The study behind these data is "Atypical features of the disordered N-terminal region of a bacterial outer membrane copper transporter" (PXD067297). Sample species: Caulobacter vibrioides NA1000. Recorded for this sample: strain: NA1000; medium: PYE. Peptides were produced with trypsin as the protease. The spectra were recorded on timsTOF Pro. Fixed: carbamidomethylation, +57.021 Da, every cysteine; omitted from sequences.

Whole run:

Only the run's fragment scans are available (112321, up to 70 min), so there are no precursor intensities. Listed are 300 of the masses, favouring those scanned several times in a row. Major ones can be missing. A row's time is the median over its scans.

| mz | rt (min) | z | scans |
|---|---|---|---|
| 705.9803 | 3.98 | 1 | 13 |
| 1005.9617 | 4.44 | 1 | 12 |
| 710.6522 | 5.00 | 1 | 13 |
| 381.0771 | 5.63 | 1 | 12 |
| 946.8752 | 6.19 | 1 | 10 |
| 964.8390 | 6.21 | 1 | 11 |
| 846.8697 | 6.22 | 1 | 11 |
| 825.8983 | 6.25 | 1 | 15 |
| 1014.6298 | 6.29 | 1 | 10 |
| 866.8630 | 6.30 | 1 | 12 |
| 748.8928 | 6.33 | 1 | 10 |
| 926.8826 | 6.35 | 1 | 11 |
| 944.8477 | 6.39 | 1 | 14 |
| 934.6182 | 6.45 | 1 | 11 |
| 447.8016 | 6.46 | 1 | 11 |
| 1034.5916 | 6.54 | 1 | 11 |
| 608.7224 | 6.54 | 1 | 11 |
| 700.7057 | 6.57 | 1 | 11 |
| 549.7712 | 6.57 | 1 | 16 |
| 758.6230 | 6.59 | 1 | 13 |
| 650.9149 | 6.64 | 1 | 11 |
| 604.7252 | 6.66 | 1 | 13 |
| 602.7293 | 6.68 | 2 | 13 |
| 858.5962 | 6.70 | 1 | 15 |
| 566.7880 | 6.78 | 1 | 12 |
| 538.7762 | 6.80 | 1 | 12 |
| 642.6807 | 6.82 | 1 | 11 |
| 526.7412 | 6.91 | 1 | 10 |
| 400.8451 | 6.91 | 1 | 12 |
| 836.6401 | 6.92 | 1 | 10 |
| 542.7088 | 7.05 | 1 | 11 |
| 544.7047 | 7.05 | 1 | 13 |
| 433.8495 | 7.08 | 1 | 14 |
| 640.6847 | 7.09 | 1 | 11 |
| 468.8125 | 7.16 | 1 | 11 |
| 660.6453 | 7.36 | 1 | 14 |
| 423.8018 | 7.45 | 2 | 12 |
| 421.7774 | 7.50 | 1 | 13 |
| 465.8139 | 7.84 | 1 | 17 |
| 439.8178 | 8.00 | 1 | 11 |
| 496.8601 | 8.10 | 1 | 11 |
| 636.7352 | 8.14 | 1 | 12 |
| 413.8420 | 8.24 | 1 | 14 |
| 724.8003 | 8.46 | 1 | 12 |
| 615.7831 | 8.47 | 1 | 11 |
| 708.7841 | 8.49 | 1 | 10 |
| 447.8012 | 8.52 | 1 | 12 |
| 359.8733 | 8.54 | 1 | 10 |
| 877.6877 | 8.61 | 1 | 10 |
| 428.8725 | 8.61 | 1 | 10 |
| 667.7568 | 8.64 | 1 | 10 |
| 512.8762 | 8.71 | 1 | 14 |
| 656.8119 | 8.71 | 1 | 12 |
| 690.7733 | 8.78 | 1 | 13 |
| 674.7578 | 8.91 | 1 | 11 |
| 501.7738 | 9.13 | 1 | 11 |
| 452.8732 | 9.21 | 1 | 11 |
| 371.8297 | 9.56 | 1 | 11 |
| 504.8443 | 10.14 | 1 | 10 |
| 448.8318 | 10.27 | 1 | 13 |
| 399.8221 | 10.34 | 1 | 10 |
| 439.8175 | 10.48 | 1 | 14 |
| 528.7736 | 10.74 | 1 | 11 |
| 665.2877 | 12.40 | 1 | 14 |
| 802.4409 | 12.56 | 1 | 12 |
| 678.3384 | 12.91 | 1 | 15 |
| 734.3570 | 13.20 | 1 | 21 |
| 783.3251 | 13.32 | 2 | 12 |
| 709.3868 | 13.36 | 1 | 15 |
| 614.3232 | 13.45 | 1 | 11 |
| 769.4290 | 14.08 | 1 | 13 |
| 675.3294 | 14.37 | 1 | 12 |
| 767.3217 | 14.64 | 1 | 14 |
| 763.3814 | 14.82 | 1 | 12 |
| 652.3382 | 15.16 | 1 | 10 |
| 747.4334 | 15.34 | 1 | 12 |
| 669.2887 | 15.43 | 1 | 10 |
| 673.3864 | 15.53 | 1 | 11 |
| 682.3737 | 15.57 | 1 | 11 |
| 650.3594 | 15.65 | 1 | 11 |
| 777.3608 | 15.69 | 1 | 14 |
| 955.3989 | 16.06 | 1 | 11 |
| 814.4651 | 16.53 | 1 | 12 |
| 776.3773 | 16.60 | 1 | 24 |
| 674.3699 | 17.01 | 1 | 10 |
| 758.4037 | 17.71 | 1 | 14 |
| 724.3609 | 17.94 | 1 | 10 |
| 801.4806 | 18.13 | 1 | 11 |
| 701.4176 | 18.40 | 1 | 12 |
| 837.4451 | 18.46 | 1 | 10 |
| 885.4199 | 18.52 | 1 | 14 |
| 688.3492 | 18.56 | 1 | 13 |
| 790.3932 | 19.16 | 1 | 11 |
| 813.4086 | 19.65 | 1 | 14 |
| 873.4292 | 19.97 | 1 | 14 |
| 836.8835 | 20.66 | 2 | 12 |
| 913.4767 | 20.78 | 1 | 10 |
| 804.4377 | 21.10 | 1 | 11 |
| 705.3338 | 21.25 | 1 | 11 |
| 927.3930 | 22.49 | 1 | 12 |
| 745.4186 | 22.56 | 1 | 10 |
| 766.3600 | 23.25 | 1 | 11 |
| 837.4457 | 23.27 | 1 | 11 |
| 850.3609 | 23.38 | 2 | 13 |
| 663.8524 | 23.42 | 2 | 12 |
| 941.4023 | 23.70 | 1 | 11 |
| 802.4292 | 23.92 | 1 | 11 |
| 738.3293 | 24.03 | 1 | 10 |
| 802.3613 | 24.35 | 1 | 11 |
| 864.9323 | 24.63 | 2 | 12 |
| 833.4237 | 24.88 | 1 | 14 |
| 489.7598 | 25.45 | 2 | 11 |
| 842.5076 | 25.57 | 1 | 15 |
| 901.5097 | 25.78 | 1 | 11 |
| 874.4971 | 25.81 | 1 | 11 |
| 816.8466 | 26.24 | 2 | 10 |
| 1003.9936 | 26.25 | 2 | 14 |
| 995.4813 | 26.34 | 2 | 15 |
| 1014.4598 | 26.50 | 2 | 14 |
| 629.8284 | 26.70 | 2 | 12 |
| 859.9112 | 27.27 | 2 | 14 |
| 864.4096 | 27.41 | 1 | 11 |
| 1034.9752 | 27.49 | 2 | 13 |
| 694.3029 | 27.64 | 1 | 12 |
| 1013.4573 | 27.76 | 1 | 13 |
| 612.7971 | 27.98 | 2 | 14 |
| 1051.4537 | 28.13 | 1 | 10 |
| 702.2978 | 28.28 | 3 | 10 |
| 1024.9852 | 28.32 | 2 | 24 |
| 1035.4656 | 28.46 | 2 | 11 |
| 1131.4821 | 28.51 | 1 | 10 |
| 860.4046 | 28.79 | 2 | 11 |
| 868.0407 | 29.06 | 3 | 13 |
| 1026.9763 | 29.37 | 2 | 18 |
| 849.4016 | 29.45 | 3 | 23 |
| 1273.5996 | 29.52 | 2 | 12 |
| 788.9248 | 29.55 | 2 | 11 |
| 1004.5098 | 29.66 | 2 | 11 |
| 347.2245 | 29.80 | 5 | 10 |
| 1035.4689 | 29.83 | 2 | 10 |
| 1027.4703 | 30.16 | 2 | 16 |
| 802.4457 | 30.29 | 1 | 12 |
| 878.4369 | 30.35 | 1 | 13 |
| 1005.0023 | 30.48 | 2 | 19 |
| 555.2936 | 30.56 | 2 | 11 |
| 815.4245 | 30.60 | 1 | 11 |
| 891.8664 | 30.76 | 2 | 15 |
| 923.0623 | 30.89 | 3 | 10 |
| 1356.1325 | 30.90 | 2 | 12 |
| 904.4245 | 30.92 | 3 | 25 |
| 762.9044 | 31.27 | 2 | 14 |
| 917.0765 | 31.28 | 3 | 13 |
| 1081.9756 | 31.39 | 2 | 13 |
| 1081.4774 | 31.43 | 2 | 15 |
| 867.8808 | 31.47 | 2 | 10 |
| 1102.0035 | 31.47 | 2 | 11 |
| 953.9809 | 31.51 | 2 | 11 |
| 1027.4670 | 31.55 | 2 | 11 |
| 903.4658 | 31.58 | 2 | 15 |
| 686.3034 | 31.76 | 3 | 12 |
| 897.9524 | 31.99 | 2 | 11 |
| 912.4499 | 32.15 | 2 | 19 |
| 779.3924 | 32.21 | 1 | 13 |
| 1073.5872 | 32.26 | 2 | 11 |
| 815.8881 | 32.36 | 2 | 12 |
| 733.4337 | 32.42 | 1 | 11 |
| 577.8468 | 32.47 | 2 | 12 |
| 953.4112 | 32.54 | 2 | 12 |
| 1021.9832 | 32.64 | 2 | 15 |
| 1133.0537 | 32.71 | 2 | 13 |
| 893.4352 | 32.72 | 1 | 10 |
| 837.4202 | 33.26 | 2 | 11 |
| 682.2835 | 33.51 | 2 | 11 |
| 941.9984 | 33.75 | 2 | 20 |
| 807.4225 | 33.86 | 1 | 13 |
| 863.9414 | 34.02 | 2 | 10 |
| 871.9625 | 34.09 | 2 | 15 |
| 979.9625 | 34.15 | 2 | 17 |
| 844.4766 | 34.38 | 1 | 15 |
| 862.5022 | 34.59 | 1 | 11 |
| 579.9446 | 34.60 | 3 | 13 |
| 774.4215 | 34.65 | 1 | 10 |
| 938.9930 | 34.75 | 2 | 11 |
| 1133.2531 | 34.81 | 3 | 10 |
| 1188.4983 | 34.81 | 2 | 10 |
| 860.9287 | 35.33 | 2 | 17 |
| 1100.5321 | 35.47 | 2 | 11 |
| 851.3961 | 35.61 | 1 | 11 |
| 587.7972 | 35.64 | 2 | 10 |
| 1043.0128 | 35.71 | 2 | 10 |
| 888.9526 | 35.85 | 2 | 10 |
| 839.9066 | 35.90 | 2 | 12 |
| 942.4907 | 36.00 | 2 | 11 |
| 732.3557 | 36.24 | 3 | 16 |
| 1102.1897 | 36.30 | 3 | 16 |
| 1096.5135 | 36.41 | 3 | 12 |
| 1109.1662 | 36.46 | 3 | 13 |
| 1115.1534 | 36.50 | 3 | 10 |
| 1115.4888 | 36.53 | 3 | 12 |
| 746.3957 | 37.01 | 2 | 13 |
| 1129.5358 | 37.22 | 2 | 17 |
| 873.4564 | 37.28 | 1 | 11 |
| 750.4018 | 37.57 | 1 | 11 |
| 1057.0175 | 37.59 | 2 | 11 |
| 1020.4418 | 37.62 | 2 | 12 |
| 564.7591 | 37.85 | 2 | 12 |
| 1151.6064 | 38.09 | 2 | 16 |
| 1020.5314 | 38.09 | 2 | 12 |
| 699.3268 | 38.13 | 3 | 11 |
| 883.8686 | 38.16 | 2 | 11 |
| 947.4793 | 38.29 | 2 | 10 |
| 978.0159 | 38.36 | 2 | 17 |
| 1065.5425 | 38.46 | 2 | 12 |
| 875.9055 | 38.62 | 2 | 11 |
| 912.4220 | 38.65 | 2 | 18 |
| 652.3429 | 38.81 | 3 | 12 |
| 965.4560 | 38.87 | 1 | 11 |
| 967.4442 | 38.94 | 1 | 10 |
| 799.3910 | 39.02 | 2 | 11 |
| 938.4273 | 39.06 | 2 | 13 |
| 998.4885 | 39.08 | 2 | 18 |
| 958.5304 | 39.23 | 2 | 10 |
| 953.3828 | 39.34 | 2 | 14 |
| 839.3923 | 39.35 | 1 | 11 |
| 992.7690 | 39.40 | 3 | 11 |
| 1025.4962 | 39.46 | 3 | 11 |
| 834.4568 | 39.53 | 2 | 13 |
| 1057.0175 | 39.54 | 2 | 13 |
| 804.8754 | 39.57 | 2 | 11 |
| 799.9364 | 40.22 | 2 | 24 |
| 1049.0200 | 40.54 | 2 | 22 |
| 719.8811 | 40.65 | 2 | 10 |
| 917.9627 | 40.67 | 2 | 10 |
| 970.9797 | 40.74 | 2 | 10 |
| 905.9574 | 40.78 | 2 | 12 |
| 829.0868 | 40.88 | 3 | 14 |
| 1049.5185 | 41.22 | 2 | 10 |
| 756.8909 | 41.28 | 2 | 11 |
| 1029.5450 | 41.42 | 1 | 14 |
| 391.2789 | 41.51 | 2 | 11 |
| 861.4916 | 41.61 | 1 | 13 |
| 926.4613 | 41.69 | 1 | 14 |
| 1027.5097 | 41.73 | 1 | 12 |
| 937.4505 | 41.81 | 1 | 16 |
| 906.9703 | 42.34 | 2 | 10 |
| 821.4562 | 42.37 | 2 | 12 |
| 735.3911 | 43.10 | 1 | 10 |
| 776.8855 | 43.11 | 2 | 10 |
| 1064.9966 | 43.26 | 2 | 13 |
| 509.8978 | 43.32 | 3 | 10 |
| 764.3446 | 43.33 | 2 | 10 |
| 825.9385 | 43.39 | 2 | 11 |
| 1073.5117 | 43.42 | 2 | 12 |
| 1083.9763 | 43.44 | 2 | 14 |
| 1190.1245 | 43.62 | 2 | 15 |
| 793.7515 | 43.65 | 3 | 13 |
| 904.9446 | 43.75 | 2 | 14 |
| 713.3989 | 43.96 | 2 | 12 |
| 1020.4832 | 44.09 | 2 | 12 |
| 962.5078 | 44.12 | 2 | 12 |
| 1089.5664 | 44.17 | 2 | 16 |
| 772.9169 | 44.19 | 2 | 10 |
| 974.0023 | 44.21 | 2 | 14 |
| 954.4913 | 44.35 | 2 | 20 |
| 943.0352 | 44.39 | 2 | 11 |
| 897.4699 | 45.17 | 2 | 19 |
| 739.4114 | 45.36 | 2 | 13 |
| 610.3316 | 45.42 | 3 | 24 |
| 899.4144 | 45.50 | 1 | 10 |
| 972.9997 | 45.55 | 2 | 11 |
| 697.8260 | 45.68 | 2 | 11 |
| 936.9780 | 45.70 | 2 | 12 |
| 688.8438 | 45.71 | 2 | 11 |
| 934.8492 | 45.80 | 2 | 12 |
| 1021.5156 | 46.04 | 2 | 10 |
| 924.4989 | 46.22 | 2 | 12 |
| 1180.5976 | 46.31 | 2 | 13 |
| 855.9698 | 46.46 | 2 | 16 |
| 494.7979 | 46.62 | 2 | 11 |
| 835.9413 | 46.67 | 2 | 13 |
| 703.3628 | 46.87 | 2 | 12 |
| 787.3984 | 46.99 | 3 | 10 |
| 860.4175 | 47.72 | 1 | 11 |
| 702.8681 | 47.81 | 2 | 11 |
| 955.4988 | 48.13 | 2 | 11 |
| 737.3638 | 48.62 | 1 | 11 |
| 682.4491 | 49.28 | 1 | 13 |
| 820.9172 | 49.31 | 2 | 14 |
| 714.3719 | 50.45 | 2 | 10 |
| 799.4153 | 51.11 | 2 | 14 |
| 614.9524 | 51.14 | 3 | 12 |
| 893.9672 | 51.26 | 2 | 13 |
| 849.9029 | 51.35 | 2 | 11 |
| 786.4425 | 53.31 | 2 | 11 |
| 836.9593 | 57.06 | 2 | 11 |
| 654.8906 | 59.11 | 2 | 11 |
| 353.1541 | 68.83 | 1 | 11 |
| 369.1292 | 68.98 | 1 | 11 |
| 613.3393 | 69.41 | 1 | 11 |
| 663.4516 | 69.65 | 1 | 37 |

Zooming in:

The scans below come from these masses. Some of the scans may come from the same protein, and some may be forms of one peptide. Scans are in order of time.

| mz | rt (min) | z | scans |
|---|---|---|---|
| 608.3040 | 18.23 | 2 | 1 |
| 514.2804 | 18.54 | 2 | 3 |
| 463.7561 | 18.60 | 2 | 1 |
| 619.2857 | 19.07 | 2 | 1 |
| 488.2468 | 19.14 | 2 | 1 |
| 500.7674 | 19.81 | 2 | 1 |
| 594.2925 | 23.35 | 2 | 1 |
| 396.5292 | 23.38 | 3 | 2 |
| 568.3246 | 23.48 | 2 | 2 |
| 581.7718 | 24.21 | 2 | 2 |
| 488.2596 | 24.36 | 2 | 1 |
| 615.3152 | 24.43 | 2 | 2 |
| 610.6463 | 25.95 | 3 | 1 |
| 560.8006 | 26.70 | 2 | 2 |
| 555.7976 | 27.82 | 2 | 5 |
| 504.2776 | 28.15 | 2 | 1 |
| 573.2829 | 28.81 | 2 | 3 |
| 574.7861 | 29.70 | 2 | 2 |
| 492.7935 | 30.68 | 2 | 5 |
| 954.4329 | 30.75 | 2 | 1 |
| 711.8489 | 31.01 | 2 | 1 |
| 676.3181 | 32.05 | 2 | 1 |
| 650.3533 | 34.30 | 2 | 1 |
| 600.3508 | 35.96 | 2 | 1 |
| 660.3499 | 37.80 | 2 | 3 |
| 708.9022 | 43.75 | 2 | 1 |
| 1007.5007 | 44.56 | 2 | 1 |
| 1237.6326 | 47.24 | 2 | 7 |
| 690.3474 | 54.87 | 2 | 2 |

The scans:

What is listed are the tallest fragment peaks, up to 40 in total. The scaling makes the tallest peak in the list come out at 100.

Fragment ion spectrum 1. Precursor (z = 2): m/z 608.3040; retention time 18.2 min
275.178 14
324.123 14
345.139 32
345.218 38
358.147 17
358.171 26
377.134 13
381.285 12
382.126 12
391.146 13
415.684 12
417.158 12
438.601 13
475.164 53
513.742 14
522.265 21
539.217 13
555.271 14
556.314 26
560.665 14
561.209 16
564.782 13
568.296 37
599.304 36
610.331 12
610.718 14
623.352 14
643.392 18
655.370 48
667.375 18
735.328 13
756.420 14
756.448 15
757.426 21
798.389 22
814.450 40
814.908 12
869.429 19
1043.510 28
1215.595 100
Top hit: ATGGDGNANIAVR
Confidence: 0.80
Ions assigned: y3 345.218, y11-NH3^2+ 513.742, y11^2+ 522.265, precursor-H2O^2+ 599.304, y6 643.392, y7 757.426, y8 814.450, y11 1043.510, precursor 1215.595

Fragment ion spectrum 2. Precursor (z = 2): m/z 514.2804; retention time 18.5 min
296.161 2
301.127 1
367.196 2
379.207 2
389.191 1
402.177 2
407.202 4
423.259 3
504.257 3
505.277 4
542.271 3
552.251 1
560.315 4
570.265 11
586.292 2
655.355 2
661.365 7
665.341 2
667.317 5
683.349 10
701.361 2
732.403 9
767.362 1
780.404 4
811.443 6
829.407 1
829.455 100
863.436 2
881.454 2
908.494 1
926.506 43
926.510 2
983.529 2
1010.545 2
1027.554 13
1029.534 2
Top hit: TPPATHYLK
Confidence: 0.99
Ions assigned: b3 296.161, HY internal 301.127, b4 367.196, THY internal 402.177, PATH internal 407.202, y3 423.259, PPATH internal 504.257, precursor-H2O^2+ 505.277, y4 560.315, PATHY internal 570.265, y5 661.365, PPATHY internal 667.317, PATHYL internal 683.349, y6 732.403, y7-H2O 811.443, y7 829.455, b8-H2O 863.436, b8 881.454, y8-H2O 908.494, y8 926.510, precursor 1027.554

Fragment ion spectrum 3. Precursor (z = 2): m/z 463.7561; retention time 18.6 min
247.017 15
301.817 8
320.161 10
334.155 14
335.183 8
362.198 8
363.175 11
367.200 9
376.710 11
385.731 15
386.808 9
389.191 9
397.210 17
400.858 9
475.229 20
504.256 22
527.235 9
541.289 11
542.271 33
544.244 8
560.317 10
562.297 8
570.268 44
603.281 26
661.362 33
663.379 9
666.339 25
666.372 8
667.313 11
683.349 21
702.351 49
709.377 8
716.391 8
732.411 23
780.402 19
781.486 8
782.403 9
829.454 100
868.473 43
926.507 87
Compared with scan 2, the neutral mass is about 101.05 Da lighter. Shared peaks include that scan's y4, y5, y6 and y7. Moved by the same mass: scan 2's b8 to 780.402 (b7 here).
Top hit: PPATHYLK
Confidence: 0.99
Ions assigned: b4 367.200, b5 504.256, y4 560.317, PATHY internal 570.268, y5 661.362, b6 667.313, PATHYL internal 683.349, y6 732.411, b7 780.402, y7 829.454, precursor 926.507

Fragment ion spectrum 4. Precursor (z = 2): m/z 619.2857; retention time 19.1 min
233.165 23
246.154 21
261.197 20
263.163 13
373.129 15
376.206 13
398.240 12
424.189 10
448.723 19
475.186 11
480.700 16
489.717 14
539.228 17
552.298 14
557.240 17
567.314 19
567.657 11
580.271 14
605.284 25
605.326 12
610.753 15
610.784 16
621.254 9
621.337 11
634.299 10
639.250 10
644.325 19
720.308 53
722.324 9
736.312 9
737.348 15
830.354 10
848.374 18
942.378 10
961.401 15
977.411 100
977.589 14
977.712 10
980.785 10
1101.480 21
Top hit: FIEQDTEEAR
Confidence: 0.99
Ions assigned: a2 233.165, y2 246.154, y8-NH3^2+ 480.700, y5 605.284, y6 720.308, y7-H2O 830.354, y7 848.374, y8 977.411

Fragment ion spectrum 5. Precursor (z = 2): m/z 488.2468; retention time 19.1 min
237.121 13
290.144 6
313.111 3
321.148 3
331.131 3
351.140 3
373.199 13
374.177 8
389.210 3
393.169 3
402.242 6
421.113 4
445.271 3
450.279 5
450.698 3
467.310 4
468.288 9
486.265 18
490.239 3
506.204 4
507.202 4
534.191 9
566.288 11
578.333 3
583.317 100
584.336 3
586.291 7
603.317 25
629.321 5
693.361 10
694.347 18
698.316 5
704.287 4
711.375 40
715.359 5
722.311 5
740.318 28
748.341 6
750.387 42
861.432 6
Top hit: TYQPPVRD
Confidence: 0.99
Ions assigned: a2 237.121, y2 290.144, y3 389.210, PPVR internal 450.279, y4 486.265, y5-NH3 566.288, y5 583.317, y6-H2O 693.361, y6-NH3 694.347, y6 711.375

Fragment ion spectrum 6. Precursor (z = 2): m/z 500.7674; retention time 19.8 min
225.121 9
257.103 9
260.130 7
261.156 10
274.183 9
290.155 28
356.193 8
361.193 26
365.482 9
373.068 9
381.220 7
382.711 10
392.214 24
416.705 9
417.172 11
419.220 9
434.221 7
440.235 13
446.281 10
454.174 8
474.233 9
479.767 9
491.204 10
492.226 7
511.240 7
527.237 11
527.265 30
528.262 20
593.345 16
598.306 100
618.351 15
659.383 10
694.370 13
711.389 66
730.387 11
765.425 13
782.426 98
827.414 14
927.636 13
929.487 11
Top hit: AFALASHQR
Confidence: 0.99
Ions assigned: b3 290.155, y6^2+ 356.193, y7-H2O^2+ 382.711, y3 440.235, y4 527.265, y5 598.306, y6-NH3 694.370, y6 711.389, y7 782.426, y8 929.487

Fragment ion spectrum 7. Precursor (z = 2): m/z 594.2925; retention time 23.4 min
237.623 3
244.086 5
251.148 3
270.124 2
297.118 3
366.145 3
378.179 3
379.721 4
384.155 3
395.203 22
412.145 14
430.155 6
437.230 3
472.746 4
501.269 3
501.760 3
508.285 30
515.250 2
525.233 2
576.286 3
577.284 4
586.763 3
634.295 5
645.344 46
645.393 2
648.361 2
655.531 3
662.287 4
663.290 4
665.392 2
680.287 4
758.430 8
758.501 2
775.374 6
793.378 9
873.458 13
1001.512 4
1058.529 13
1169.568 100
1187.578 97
Top hit: EGGADIHLGYR
Confidence: 0.99
Ions assigned: IH internal 251.148, b4-H2O 297.118, y3-NH3 378.179, y6^2+ 379.721, y3 395.203, b5-H2O 412.145, b5 430.155, y7^2+ 437.230, y8^2+ 472.746, y9^2+ 501.269, y4 508.285, b6-H2O 525.233, y5 645.344, b7-H2O 662.287, b7 680.287, y6 758.430, b8-H2O 775.374, b8 793.378, y7 873.458, y9 1001.512, y10 1058.529, precursor 1187.578

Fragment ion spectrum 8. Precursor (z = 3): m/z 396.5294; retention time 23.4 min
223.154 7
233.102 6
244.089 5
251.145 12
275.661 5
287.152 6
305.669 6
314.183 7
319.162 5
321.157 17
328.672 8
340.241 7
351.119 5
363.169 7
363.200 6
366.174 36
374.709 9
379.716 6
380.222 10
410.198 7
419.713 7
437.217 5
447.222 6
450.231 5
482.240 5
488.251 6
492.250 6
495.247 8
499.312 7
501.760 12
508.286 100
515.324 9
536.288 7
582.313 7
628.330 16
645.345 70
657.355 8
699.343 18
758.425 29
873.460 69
The same neutral mass as scan 7, at another charge and at about the same time. Shared peaks include scan 7's y4, y5, y6, y6^2+ and y7.
Top hit: EGGADIHLGYR
Confidence: 0.99
Ions assigned: b3 244.089, y2-NH3 321.157, DIH internal 366.174, y6^2+ 379.716, y9-H2O^2+ 492.250, y4 508.286, y5-NH3 628.330, y5 645.345, y6 758.425, y7 873.460

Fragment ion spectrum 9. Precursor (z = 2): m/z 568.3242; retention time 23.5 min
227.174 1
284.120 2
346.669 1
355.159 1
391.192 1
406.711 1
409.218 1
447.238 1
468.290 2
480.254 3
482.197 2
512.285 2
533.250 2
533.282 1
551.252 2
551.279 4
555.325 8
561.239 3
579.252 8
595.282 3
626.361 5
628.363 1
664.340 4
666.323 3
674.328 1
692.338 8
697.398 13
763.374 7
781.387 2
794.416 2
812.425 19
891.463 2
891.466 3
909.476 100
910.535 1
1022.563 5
Top hit: ILPDAASHLAK
Confidence: 0.99
Ions assigned: b2 227.174, PDAA internal 355.159, ASHL internal 409.218, y4 468.290, y5 555.325, PDAASH internal 579.252, y6 626.361, y7 697.398, y8-H2O 794.416, y8 812.425, y9-H2O 891.466, y9 909.476, y10 1022.563

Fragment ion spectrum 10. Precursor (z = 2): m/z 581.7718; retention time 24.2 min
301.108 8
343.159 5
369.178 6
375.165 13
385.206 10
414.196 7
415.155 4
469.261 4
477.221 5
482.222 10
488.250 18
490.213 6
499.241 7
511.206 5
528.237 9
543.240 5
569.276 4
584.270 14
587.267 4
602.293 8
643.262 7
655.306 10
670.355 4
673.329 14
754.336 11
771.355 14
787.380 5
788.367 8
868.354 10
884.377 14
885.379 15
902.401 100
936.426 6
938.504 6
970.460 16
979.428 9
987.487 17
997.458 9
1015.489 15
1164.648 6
Top hit: MKDLNANDLE
Confidence: 0.50
Competing matches: MKDLNANDIE (0.50)
The I/L forms fit the peaks equally well.
Ions assigned for the first candidate: DLN internal 343.159, b3 375.165, DLNA internal 414.196, NAND internal 415.155, b4 488.250, y4 490.213, b9-H2O^2+ 499.241, y5-H2O 543.240, b5 602.293, b6 673.329, y7-NH3 771.355, b7 787.380, y7 788.367, b8-H2O 884.377, b8-NH3 885.379, b8 902.401, a9 987.487, b9-H2O 997.458, b9 1015.489

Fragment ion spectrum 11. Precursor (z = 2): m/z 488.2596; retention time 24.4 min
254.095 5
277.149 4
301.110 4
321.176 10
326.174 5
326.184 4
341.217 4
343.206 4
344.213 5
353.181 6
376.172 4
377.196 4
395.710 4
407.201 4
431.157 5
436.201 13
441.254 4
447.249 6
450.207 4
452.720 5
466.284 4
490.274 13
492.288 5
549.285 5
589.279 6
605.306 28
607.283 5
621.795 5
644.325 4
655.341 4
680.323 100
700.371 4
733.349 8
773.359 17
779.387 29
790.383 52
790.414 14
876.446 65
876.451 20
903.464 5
Top hit: VPVMIDSSK
Confidence: 0.99
Ions assigned: y3 321.176, y4 436.201, y5 549.285, b6 655.341, y6 680.323, y7 779.387, y8 876.451

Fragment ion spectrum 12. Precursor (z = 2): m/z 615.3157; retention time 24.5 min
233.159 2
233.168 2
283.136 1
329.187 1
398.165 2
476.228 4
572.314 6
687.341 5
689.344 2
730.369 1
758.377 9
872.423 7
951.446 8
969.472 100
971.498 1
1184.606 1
Top hit: FIPNADGSVGPR
Confidence: 0.99
Ions assigned: PNAD internal 398.165, y6 572.314, y7 687.341, y8 758.377, y9 872.423, y10 969.472

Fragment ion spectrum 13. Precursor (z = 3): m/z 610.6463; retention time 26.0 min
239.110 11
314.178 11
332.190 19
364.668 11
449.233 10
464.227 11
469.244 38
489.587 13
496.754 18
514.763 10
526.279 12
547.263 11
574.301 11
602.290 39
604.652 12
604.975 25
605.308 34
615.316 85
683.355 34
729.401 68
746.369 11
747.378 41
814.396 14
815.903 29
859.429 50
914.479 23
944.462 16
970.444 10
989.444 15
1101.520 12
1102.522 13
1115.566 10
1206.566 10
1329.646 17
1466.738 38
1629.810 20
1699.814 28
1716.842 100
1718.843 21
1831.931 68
Top hit: LSYTHLSNGQIFHQGK
Confidence: 0.99
Ions assigned: TH internal 239.110, y3-H2O 314.178, y3 332.190, y8-NH3^2+ 449.233, y4 469.244, y13^3+ 489.587, y9^2+ 514.763, QIFH internal 526.279, b5 602.290, precursor-H2O^3+ 604.652, precursor-NH3^3+ 604.975, precursor-NH3^3+ M+1 605.308, y12^2+ 683.355, y6 729.401, y8 914.479, b10 1101.520, b10 M+1 1102.522, y10 1115.566, y13 1466.738, y14 1629.810, y15-NH3 1699.814, y15 1716.842

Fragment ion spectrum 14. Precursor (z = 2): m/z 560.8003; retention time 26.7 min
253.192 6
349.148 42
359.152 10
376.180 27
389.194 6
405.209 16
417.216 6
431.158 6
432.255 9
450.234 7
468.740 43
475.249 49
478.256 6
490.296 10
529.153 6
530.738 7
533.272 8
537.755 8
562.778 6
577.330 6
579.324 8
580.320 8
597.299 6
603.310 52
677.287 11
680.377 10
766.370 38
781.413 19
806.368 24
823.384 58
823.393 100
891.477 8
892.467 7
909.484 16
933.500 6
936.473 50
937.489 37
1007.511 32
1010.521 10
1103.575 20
Top hit: LALGYQVNDK
Confidence: 0.99
Ions assigned: GYQ internal 349.148, y3-NH3 359.152, y3 376.180, ALGY internal 405.209, y8^2+ 468.740, y4 475.249, y5 603.310, y6 766.370, y7-NH3 806.368, y7 823.393, y8 936.473, y9 1007.511

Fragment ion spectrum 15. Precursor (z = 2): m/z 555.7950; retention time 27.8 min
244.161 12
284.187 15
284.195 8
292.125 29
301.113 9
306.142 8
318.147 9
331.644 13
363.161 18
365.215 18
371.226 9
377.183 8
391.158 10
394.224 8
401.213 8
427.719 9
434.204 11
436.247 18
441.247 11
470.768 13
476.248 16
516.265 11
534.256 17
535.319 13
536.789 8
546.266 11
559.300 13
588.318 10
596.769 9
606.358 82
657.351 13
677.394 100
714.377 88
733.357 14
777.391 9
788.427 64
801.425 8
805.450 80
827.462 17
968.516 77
Top hit: AAYQAAVAFAK
Confidence: 0.90
Ions assigned: YQ internal 292.125, b3 306.142, AYQ internal 363.161, y3 365.215, b4 434.204, y4 436.247, y9-NH3^2+ 476.248, y5 535.319, y6 606.358, y7 677.394, y8-NH3 788.427, y8 805.450, y9 968.516

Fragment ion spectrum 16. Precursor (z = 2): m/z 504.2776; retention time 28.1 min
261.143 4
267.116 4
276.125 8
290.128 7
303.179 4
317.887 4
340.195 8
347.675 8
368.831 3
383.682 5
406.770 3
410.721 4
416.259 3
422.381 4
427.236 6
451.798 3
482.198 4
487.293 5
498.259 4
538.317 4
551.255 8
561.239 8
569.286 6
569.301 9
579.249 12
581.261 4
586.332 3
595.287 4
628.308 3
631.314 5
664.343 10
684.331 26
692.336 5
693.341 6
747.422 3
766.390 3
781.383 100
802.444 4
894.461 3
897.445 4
Relative to scan 9, this peptide measures about 128.09 Da lighter. Moved by the same mass: that scan's y4 to 340.195 (y3 here), y5 to 427.236 (y4 here), y6 to 498.259 (y5 here), y7 to 569.301 (y6 here), y8 to 684.331 (y7 here).
Top hit: ILPDAASHLA
Confidence: 0.99
Ions assigned: y3 340.195, y4 427.236, y5 498.259, y6 569.301, PDAASH internal 579.249, y7 684.331, y8 781.383, y9 894.461

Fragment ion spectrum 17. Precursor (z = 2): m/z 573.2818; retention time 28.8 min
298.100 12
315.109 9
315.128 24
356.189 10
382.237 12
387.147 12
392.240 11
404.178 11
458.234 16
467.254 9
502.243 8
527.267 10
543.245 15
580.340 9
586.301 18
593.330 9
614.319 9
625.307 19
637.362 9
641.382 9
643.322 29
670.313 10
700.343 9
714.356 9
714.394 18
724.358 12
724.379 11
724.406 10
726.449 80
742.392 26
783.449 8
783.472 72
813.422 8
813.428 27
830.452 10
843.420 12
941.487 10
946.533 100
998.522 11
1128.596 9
Top hit: LGVGMQGVAQGE
Confidence: 0.99
Ions assigned: y3-H2O 315.128, y4-NH3 387.147, y4 404.178, y6-NH3 543.245, b6 586.301, b7-H2O 625.307, b7 643.322, y7-H2O 670.313, a8 714.394, b8-H2O 724.379, b8 742.392, b9 813.428, b10 941.487

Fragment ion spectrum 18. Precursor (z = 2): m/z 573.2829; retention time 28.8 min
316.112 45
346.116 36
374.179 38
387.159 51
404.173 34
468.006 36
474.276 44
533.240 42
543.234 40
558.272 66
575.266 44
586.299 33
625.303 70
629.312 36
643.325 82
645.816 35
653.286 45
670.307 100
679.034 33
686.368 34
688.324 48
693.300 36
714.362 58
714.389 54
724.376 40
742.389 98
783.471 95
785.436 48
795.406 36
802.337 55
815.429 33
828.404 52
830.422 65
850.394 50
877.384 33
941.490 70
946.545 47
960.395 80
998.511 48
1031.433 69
Same precursor as scan 17 and at about the same time. Recurring here: that scan's b6, b7, b8, b10 and y4.
Top hit: LGVGMQGVAQGE
Confidence: 0.99
Ions assigned: y3-NH3 316.112, y4 404.173, y6-NH3 543.234, b6 586.299, b7-H2O 625.303, b7 643.325, y7-H2O 670.307, y7 688.324, b8-H2O 724.376, b8 742.389, b9-H2O 795.406, y8-NH3 802.337, b10 941.490, b11 998.511

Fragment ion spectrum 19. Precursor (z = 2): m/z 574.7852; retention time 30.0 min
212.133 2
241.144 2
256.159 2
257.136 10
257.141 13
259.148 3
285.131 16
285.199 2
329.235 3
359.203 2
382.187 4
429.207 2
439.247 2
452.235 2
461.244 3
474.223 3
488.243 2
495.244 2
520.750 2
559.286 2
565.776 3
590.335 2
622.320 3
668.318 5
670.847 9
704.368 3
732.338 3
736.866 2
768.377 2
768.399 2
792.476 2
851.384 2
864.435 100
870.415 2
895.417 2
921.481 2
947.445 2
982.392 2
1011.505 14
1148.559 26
Top hit: HFPVSQFMR
Confidence: 0.95
Ions assigned: a2 257.141, b2 285.131, b3 382.187, PVSQF internal 559.286, precursor-H2O^2+ 565.776, y5 668.318, y7 864.435, y8 1011.505, precursor 1148.559

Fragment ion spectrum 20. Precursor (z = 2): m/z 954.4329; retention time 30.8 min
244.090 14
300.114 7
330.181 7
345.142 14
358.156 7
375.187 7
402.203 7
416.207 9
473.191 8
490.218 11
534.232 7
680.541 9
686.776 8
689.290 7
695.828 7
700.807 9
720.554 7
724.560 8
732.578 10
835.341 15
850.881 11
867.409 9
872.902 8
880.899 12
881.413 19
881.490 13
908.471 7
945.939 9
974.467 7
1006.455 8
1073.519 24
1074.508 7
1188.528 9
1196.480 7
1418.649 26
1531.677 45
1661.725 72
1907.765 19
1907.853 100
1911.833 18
Top hit: ADGTVSKEDAVDMVDQVE
Confidence: 0.90
Ions assigned: b3 244.090, b4 345.142, y3-NH3 358.156, y3 375.187, y4-NH3 473.191, y4 490.218, y7 835.341, b17^2+ 880.899, b11 1073.519, b12 1188.528, b14 1418.649, b16 1661.725, precursor 1907.853

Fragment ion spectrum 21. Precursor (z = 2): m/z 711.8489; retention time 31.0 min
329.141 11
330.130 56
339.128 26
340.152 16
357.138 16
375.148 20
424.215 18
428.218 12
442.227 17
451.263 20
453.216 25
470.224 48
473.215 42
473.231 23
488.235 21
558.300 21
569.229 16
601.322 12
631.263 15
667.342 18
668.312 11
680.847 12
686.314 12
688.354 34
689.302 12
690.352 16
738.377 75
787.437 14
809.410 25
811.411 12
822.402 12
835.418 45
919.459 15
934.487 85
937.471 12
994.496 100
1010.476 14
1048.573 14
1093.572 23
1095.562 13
Top hit: DDVVGQAATDLYR
Confidence: 0.99
Ions assigned: b3 330.130, y3 451.263, y5 667.342, y6 738.377, y7 809.410, y8-H2O 919.459, y8 937.471, y9 994.496, y10 1093.572

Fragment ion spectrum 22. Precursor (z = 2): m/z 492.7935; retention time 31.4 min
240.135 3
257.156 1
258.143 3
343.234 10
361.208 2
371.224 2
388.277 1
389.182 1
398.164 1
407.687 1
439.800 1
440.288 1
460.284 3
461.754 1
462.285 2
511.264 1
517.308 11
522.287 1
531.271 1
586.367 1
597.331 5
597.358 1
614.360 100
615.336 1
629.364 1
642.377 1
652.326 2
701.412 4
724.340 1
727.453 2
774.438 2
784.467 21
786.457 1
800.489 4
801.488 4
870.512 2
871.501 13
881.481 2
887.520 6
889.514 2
Top hit: LSGLPGVSVR
Confidence: 0.99
Ions assigned: b3-H2O 240.135, y2-NH3 257.156, b3 258.143, a4 343.234, b4 371.224, y4 460.284, y5 517.308, y6-NH3 597.331, y6 614.360, y7 727.453, y8 784.467, y9 871.501

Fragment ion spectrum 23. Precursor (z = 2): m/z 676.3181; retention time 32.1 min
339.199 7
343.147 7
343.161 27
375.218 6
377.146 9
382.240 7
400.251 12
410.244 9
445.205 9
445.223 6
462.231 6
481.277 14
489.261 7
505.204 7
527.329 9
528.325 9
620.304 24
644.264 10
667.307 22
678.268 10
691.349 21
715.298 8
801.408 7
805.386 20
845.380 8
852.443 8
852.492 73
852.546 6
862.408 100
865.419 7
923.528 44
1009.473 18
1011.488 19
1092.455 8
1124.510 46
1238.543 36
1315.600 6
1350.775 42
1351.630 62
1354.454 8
Top hit: INDFGNAMNDLK
Confidence: 0.99
Ions assigned: b3 343.161, y3 375.218, NDF internal 377.146, y4 489.261, y5 620.304, b6-NH3 644.264, precursor-H2O^2+ 667.307, y6 691.349, b7-NH3 715.298, y7 805.386, y8-NH3 845.380, y8 862.408, y9 1009.473, b10 1092.455, y10 1124.510, y11 1238.543, precursor 1351.630

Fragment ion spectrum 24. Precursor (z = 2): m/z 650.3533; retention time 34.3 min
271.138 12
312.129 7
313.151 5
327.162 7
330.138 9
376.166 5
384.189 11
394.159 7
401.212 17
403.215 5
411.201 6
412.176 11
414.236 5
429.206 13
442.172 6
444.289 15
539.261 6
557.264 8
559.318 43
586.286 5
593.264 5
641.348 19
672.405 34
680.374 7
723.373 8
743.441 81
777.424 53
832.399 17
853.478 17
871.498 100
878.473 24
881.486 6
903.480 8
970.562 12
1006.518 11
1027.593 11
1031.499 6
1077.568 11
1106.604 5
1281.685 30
Top hit: GTNGVQALDLVGR
Confidence: 0.99
Ions assigned: NGV internal 271.138, b4-H2O 312.129, b4 330.138, a5 401.212, b5-H2O 411.201, b5-NH3 412.176, b5 429.206, y4 444.289, b6-H2O 539.261, b6 557.264, y5 559.318, precursor-H2O^2+ 641.348, y6 672.405, b8-H2O 723.373, y7 743.441, y8-H2O 853.478, y8 871.498, y9 970.562, y10 1027.593

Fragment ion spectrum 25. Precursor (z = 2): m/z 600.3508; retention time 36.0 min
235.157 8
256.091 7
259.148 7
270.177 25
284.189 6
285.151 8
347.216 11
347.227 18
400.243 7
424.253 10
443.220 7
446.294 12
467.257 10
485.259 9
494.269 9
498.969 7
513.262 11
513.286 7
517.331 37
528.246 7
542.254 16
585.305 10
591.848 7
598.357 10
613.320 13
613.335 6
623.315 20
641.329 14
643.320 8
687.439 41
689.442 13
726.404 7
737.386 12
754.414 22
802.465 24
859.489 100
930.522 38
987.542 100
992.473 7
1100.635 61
Top hit: VIGAGDGLAVLSK
Confidence: 0.99
Ions assigned: b3 270.177, y3 347.227, y4 446.294, y11^2+ 494.269, b6 513.262, y5 517.331, precursor-NH3^2+ 591.848, y7 687.439, b9 754.414, y8 802.465, y9 859.489, y10 930.522, y11 987.542, y12 1100.635

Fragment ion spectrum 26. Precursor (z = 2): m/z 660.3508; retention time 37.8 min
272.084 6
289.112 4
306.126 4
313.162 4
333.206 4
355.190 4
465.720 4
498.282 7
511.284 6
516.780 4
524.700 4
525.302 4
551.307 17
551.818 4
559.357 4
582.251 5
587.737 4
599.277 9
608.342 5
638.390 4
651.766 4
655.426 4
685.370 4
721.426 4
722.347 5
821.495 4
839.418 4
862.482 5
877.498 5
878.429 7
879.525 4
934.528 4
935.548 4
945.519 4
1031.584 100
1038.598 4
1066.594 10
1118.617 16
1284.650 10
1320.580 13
Top hit: SNSPGGVINFISK
Confidence: 0.99
Ions assigned: b3-NH3 272.084, b3 289.112, y11-NH3^2+ 551.307, b7-NH3 582.251, b7 599.277, y5 608.342, y6 721.426, y8 877.498, y9 934.528, y10 1031.584, y11 1118.617

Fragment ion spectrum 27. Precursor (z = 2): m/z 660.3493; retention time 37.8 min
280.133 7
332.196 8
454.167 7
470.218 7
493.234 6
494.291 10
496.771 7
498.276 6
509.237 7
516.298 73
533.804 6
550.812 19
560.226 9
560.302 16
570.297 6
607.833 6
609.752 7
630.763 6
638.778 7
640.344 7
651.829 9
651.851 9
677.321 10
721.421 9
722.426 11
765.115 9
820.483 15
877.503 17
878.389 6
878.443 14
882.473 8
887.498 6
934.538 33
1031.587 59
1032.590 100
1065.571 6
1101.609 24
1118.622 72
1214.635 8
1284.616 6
The same precursor as scan 26 and at about the same time. Shared peaks include scan 26's y6, y8, y9, y10 and y11.
Top hit: SNSPGGVINFISK
Confidence: 0.99
Ions assigned: y4 494.291, y10^2+ 516.298, y11-H2O^2+ 550.812, y12-H2O^2+ 607.833, precursor-NH3^2+ 651.829, y6 721.421, y7 820.483, y8 877.503, y9 934.538, y10 1031.587, y11-NH3 1101.609, y11 1118.622, y12-H2O 1214.635

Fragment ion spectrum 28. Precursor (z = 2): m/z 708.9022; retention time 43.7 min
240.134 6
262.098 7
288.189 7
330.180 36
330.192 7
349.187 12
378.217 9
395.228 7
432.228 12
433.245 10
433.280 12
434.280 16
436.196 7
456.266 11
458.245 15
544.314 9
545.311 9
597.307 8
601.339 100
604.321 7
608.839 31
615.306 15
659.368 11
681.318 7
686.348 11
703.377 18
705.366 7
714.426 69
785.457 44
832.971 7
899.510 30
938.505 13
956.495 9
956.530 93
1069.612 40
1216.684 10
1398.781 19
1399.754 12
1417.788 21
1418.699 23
Top hit: VTFIGNAIGLGAAGR
Confidence: 0.99
Ions assigned: b3-H2O 330.180, y6 544.314, y7 601.339, y13^2+ 608.839, b6-NH3 615.306, y14^2+ 659.368, b7-NH3 686.348, b7 703.377, y8 714.426, y9 785.457, y10 899.510, y11 956.530, y12 1069.612, y13 1216.684

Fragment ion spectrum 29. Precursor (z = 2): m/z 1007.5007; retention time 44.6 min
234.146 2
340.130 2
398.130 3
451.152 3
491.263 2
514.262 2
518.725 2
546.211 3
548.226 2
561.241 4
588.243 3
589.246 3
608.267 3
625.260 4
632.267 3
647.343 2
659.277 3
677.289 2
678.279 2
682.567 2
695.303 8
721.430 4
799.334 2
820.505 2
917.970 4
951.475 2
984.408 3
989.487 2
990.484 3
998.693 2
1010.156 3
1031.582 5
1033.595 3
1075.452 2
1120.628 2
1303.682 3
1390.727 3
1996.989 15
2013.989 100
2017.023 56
Top hit: GGSSSTFASNSPGGVINFISK
Confidence: 0.90
Ions assigned: y2 234.146, b8-H2O 677.289, b8 695.303, y6 721.430, y7 820.505, y10 1031.582, y14 1390.727, precursor 2013.989

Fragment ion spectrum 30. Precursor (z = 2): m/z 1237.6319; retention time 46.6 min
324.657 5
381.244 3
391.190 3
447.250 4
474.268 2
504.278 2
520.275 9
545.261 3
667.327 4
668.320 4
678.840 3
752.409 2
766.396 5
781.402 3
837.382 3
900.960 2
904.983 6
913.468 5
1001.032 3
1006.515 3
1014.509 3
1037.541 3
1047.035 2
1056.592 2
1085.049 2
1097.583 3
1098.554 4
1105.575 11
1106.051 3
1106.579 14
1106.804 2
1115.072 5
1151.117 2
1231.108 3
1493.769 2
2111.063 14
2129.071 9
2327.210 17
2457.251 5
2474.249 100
Top hit: none found

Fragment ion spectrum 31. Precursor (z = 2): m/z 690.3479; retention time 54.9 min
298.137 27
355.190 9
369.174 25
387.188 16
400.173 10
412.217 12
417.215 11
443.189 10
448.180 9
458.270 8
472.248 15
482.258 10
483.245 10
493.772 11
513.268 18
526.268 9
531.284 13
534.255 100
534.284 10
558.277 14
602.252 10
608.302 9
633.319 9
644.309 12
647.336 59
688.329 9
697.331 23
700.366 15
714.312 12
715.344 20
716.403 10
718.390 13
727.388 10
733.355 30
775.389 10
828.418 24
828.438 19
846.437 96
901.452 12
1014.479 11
Top hit: TGSATLMALPAEAF
Confidence: 0.90
Ions assigned: PAE internal 298.137, PAEA internal 369.174, ATLM internal 417.215, b6-H2O 513.268, b6 531.284, y5 534.255, b7-H2O 644.309, y6 647.336, y7-H2O 700.366, b8-H2O 715.344, b8 733.355, b9-H2O 828.438, b9 846.437

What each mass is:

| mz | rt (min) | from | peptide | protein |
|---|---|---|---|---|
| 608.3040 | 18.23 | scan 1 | ATGGDGNANIAVR (uncertain) | TonB-dependent receptor SucA (A0A0H3C7C3), if the peptide is right |
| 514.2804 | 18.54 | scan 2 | TPPATHYLK | rplK |
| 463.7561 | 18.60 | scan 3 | PPATHYLK | rplK |
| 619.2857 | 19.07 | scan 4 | FIEQDTEEAR | Methionine synthase (A0A0H3CA50) |
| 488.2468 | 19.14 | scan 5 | TYQPPVRD | 3-methylmercaptopropionyl-CoA dehydrogenase (A0A0H3C3Q3) |
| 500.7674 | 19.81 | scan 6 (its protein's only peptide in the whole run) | AFALASHQR | 3-ketoacyl-CoA thiolase (A0A0H3C6D4) (rests on one peptide) |
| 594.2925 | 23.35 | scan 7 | EGGADIHLGYR | Lipid A 3-O-deacylase PagL (A0A0H3CBQ1) |
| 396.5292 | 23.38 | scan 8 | EGGADIHLGYR | Lipid A 3-O-deacylase PagL (A0A0H3CBQ1) |
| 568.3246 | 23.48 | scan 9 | ILPDAASHLAK | 3-methylmercaptopropionyl-CoA dehydrogenase (A0A0H3C3Q3) |
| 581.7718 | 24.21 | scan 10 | MKDLNANDLE (I or L uncertain) | rplK |
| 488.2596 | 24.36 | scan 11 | VPVMIDSSK | Methionine synthase (A0A0H3CA50) |
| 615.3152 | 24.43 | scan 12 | FIPNADGSVGPR | 3-methylmercaptopropionyl-CoA dehydrogenase (A0A0H3C3Q3) |
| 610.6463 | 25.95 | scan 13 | LSYTHLSNGQIFHQGK | Lipid A 3-O-deacylase PagL (A0A0H3CBQ1) |
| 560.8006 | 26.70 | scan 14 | LALGYQVNDK | Lipid A 3-O-deacylase PagL (A0A0H3CBQ1) |
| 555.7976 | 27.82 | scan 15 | AAYQAAVAFAK | 3-methylmercaptopropionyl-CoA dehydrogenase (A0A0H3C3Q3) |
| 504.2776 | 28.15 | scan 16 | ILPDAASHLA | 3-methylmercaptopropionyl-CoA dehydrogenase (A0A0H3C3Q3) |
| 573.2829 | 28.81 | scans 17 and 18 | LGVGMQGVAQGE | 3-methylmercaptopropionyl-CoA dehydrogenase (A0A0H3C3Q3) |
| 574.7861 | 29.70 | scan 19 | HFPVSQFMR | 3-methylmercaptopropionyl-CoA dehydrogenase (A0A0H3C3Q3) |
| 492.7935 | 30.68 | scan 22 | LSGLPGVSVR | hisG |
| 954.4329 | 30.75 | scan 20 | ADGTVSKEDAVDMVDQVE | TonB-dependent receptor SucA (A0A0H3C7C3) |
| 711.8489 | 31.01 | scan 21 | DDVVGQAATDLYR | Methionine synthase (A0A0H3CA50) |
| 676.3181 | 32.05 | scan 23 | INDFGNAMNDLK | TonB-dependent receptor SucA (A0A0H3C7C3) |
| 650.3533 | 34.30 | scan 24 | GTNGVQALDLVGR | 3-methylmercaptopropionyl-CoA dehydrogenase (A0A0H3C3Q3) |
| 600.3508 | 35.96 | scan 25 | VIGAGDGLAVLSK | Potassium channel protein (A0A0H3CA15) |
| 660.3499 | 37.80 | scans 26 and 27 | SNSPGGVINFISK | TonB-dependent receptor SucA (A0A0H3C7C3) |
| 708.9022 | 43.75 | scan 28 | VTFIGNAIGLGAAGR | Lipid A 3-O-deacylase PagL (A0A0H3CBQ1) |
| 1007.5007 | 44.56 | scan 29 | GGSSSTFASNSPGGVINFISK | TonB-dependent receptor SucA (A0A0H3C7C3) |
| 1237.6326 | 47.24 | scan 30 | no label | - |
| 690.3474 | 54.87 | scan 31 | TGSATLMALPAEAF | 3-methylmercaptopropionyl-CoA dehydrogenase (A0A0H3C3Q3) |

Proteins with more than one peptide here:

- Scans 2, 3 and 10: 3 peptides of Large ribosomal subunit protein uL11 (rplK, B8H0P4). These scans cover residues 73-81 and 114-123 of its 143 residues.
- Scans 4, 11 and 21: 3 peptides of Methionine synthase (CCNA_02221, A0A0H3CA50). These scans cover residues 82-90, 330-339 and 625-637 of its 899 residues.
- Scans 5, 9, 12, 15, 16, 17, 18, 19, 24 and 31: 9 peptides of 3-methylmercaptopropionyl-CoA dehydrogenase (CCNA_00078, A0A0H3C3Q3). These scans cover residues 2-9, 235-246, 298-320, 425-433, 443-455, 571-581 and 584-597 of its 597 residues.
- Scans 7, 8, 13, 14 and 28: 4 peptides of Lipid A 3-O-deacylase PagL (CCNA_03202, A0A0H3CBQ1). These scans cover residues 40-65, 164-173 and 178-193 of its 208 residues.
- Scans 20, 23, 26, 27 and 29: 4 peptides of TonB-dependent receptor SucA (CCNA_01194, A0A0H3C7C3). These scans cover residues 151-171, 406-417 and 610-627 of its 817 residues. Scan 1 may belong here too.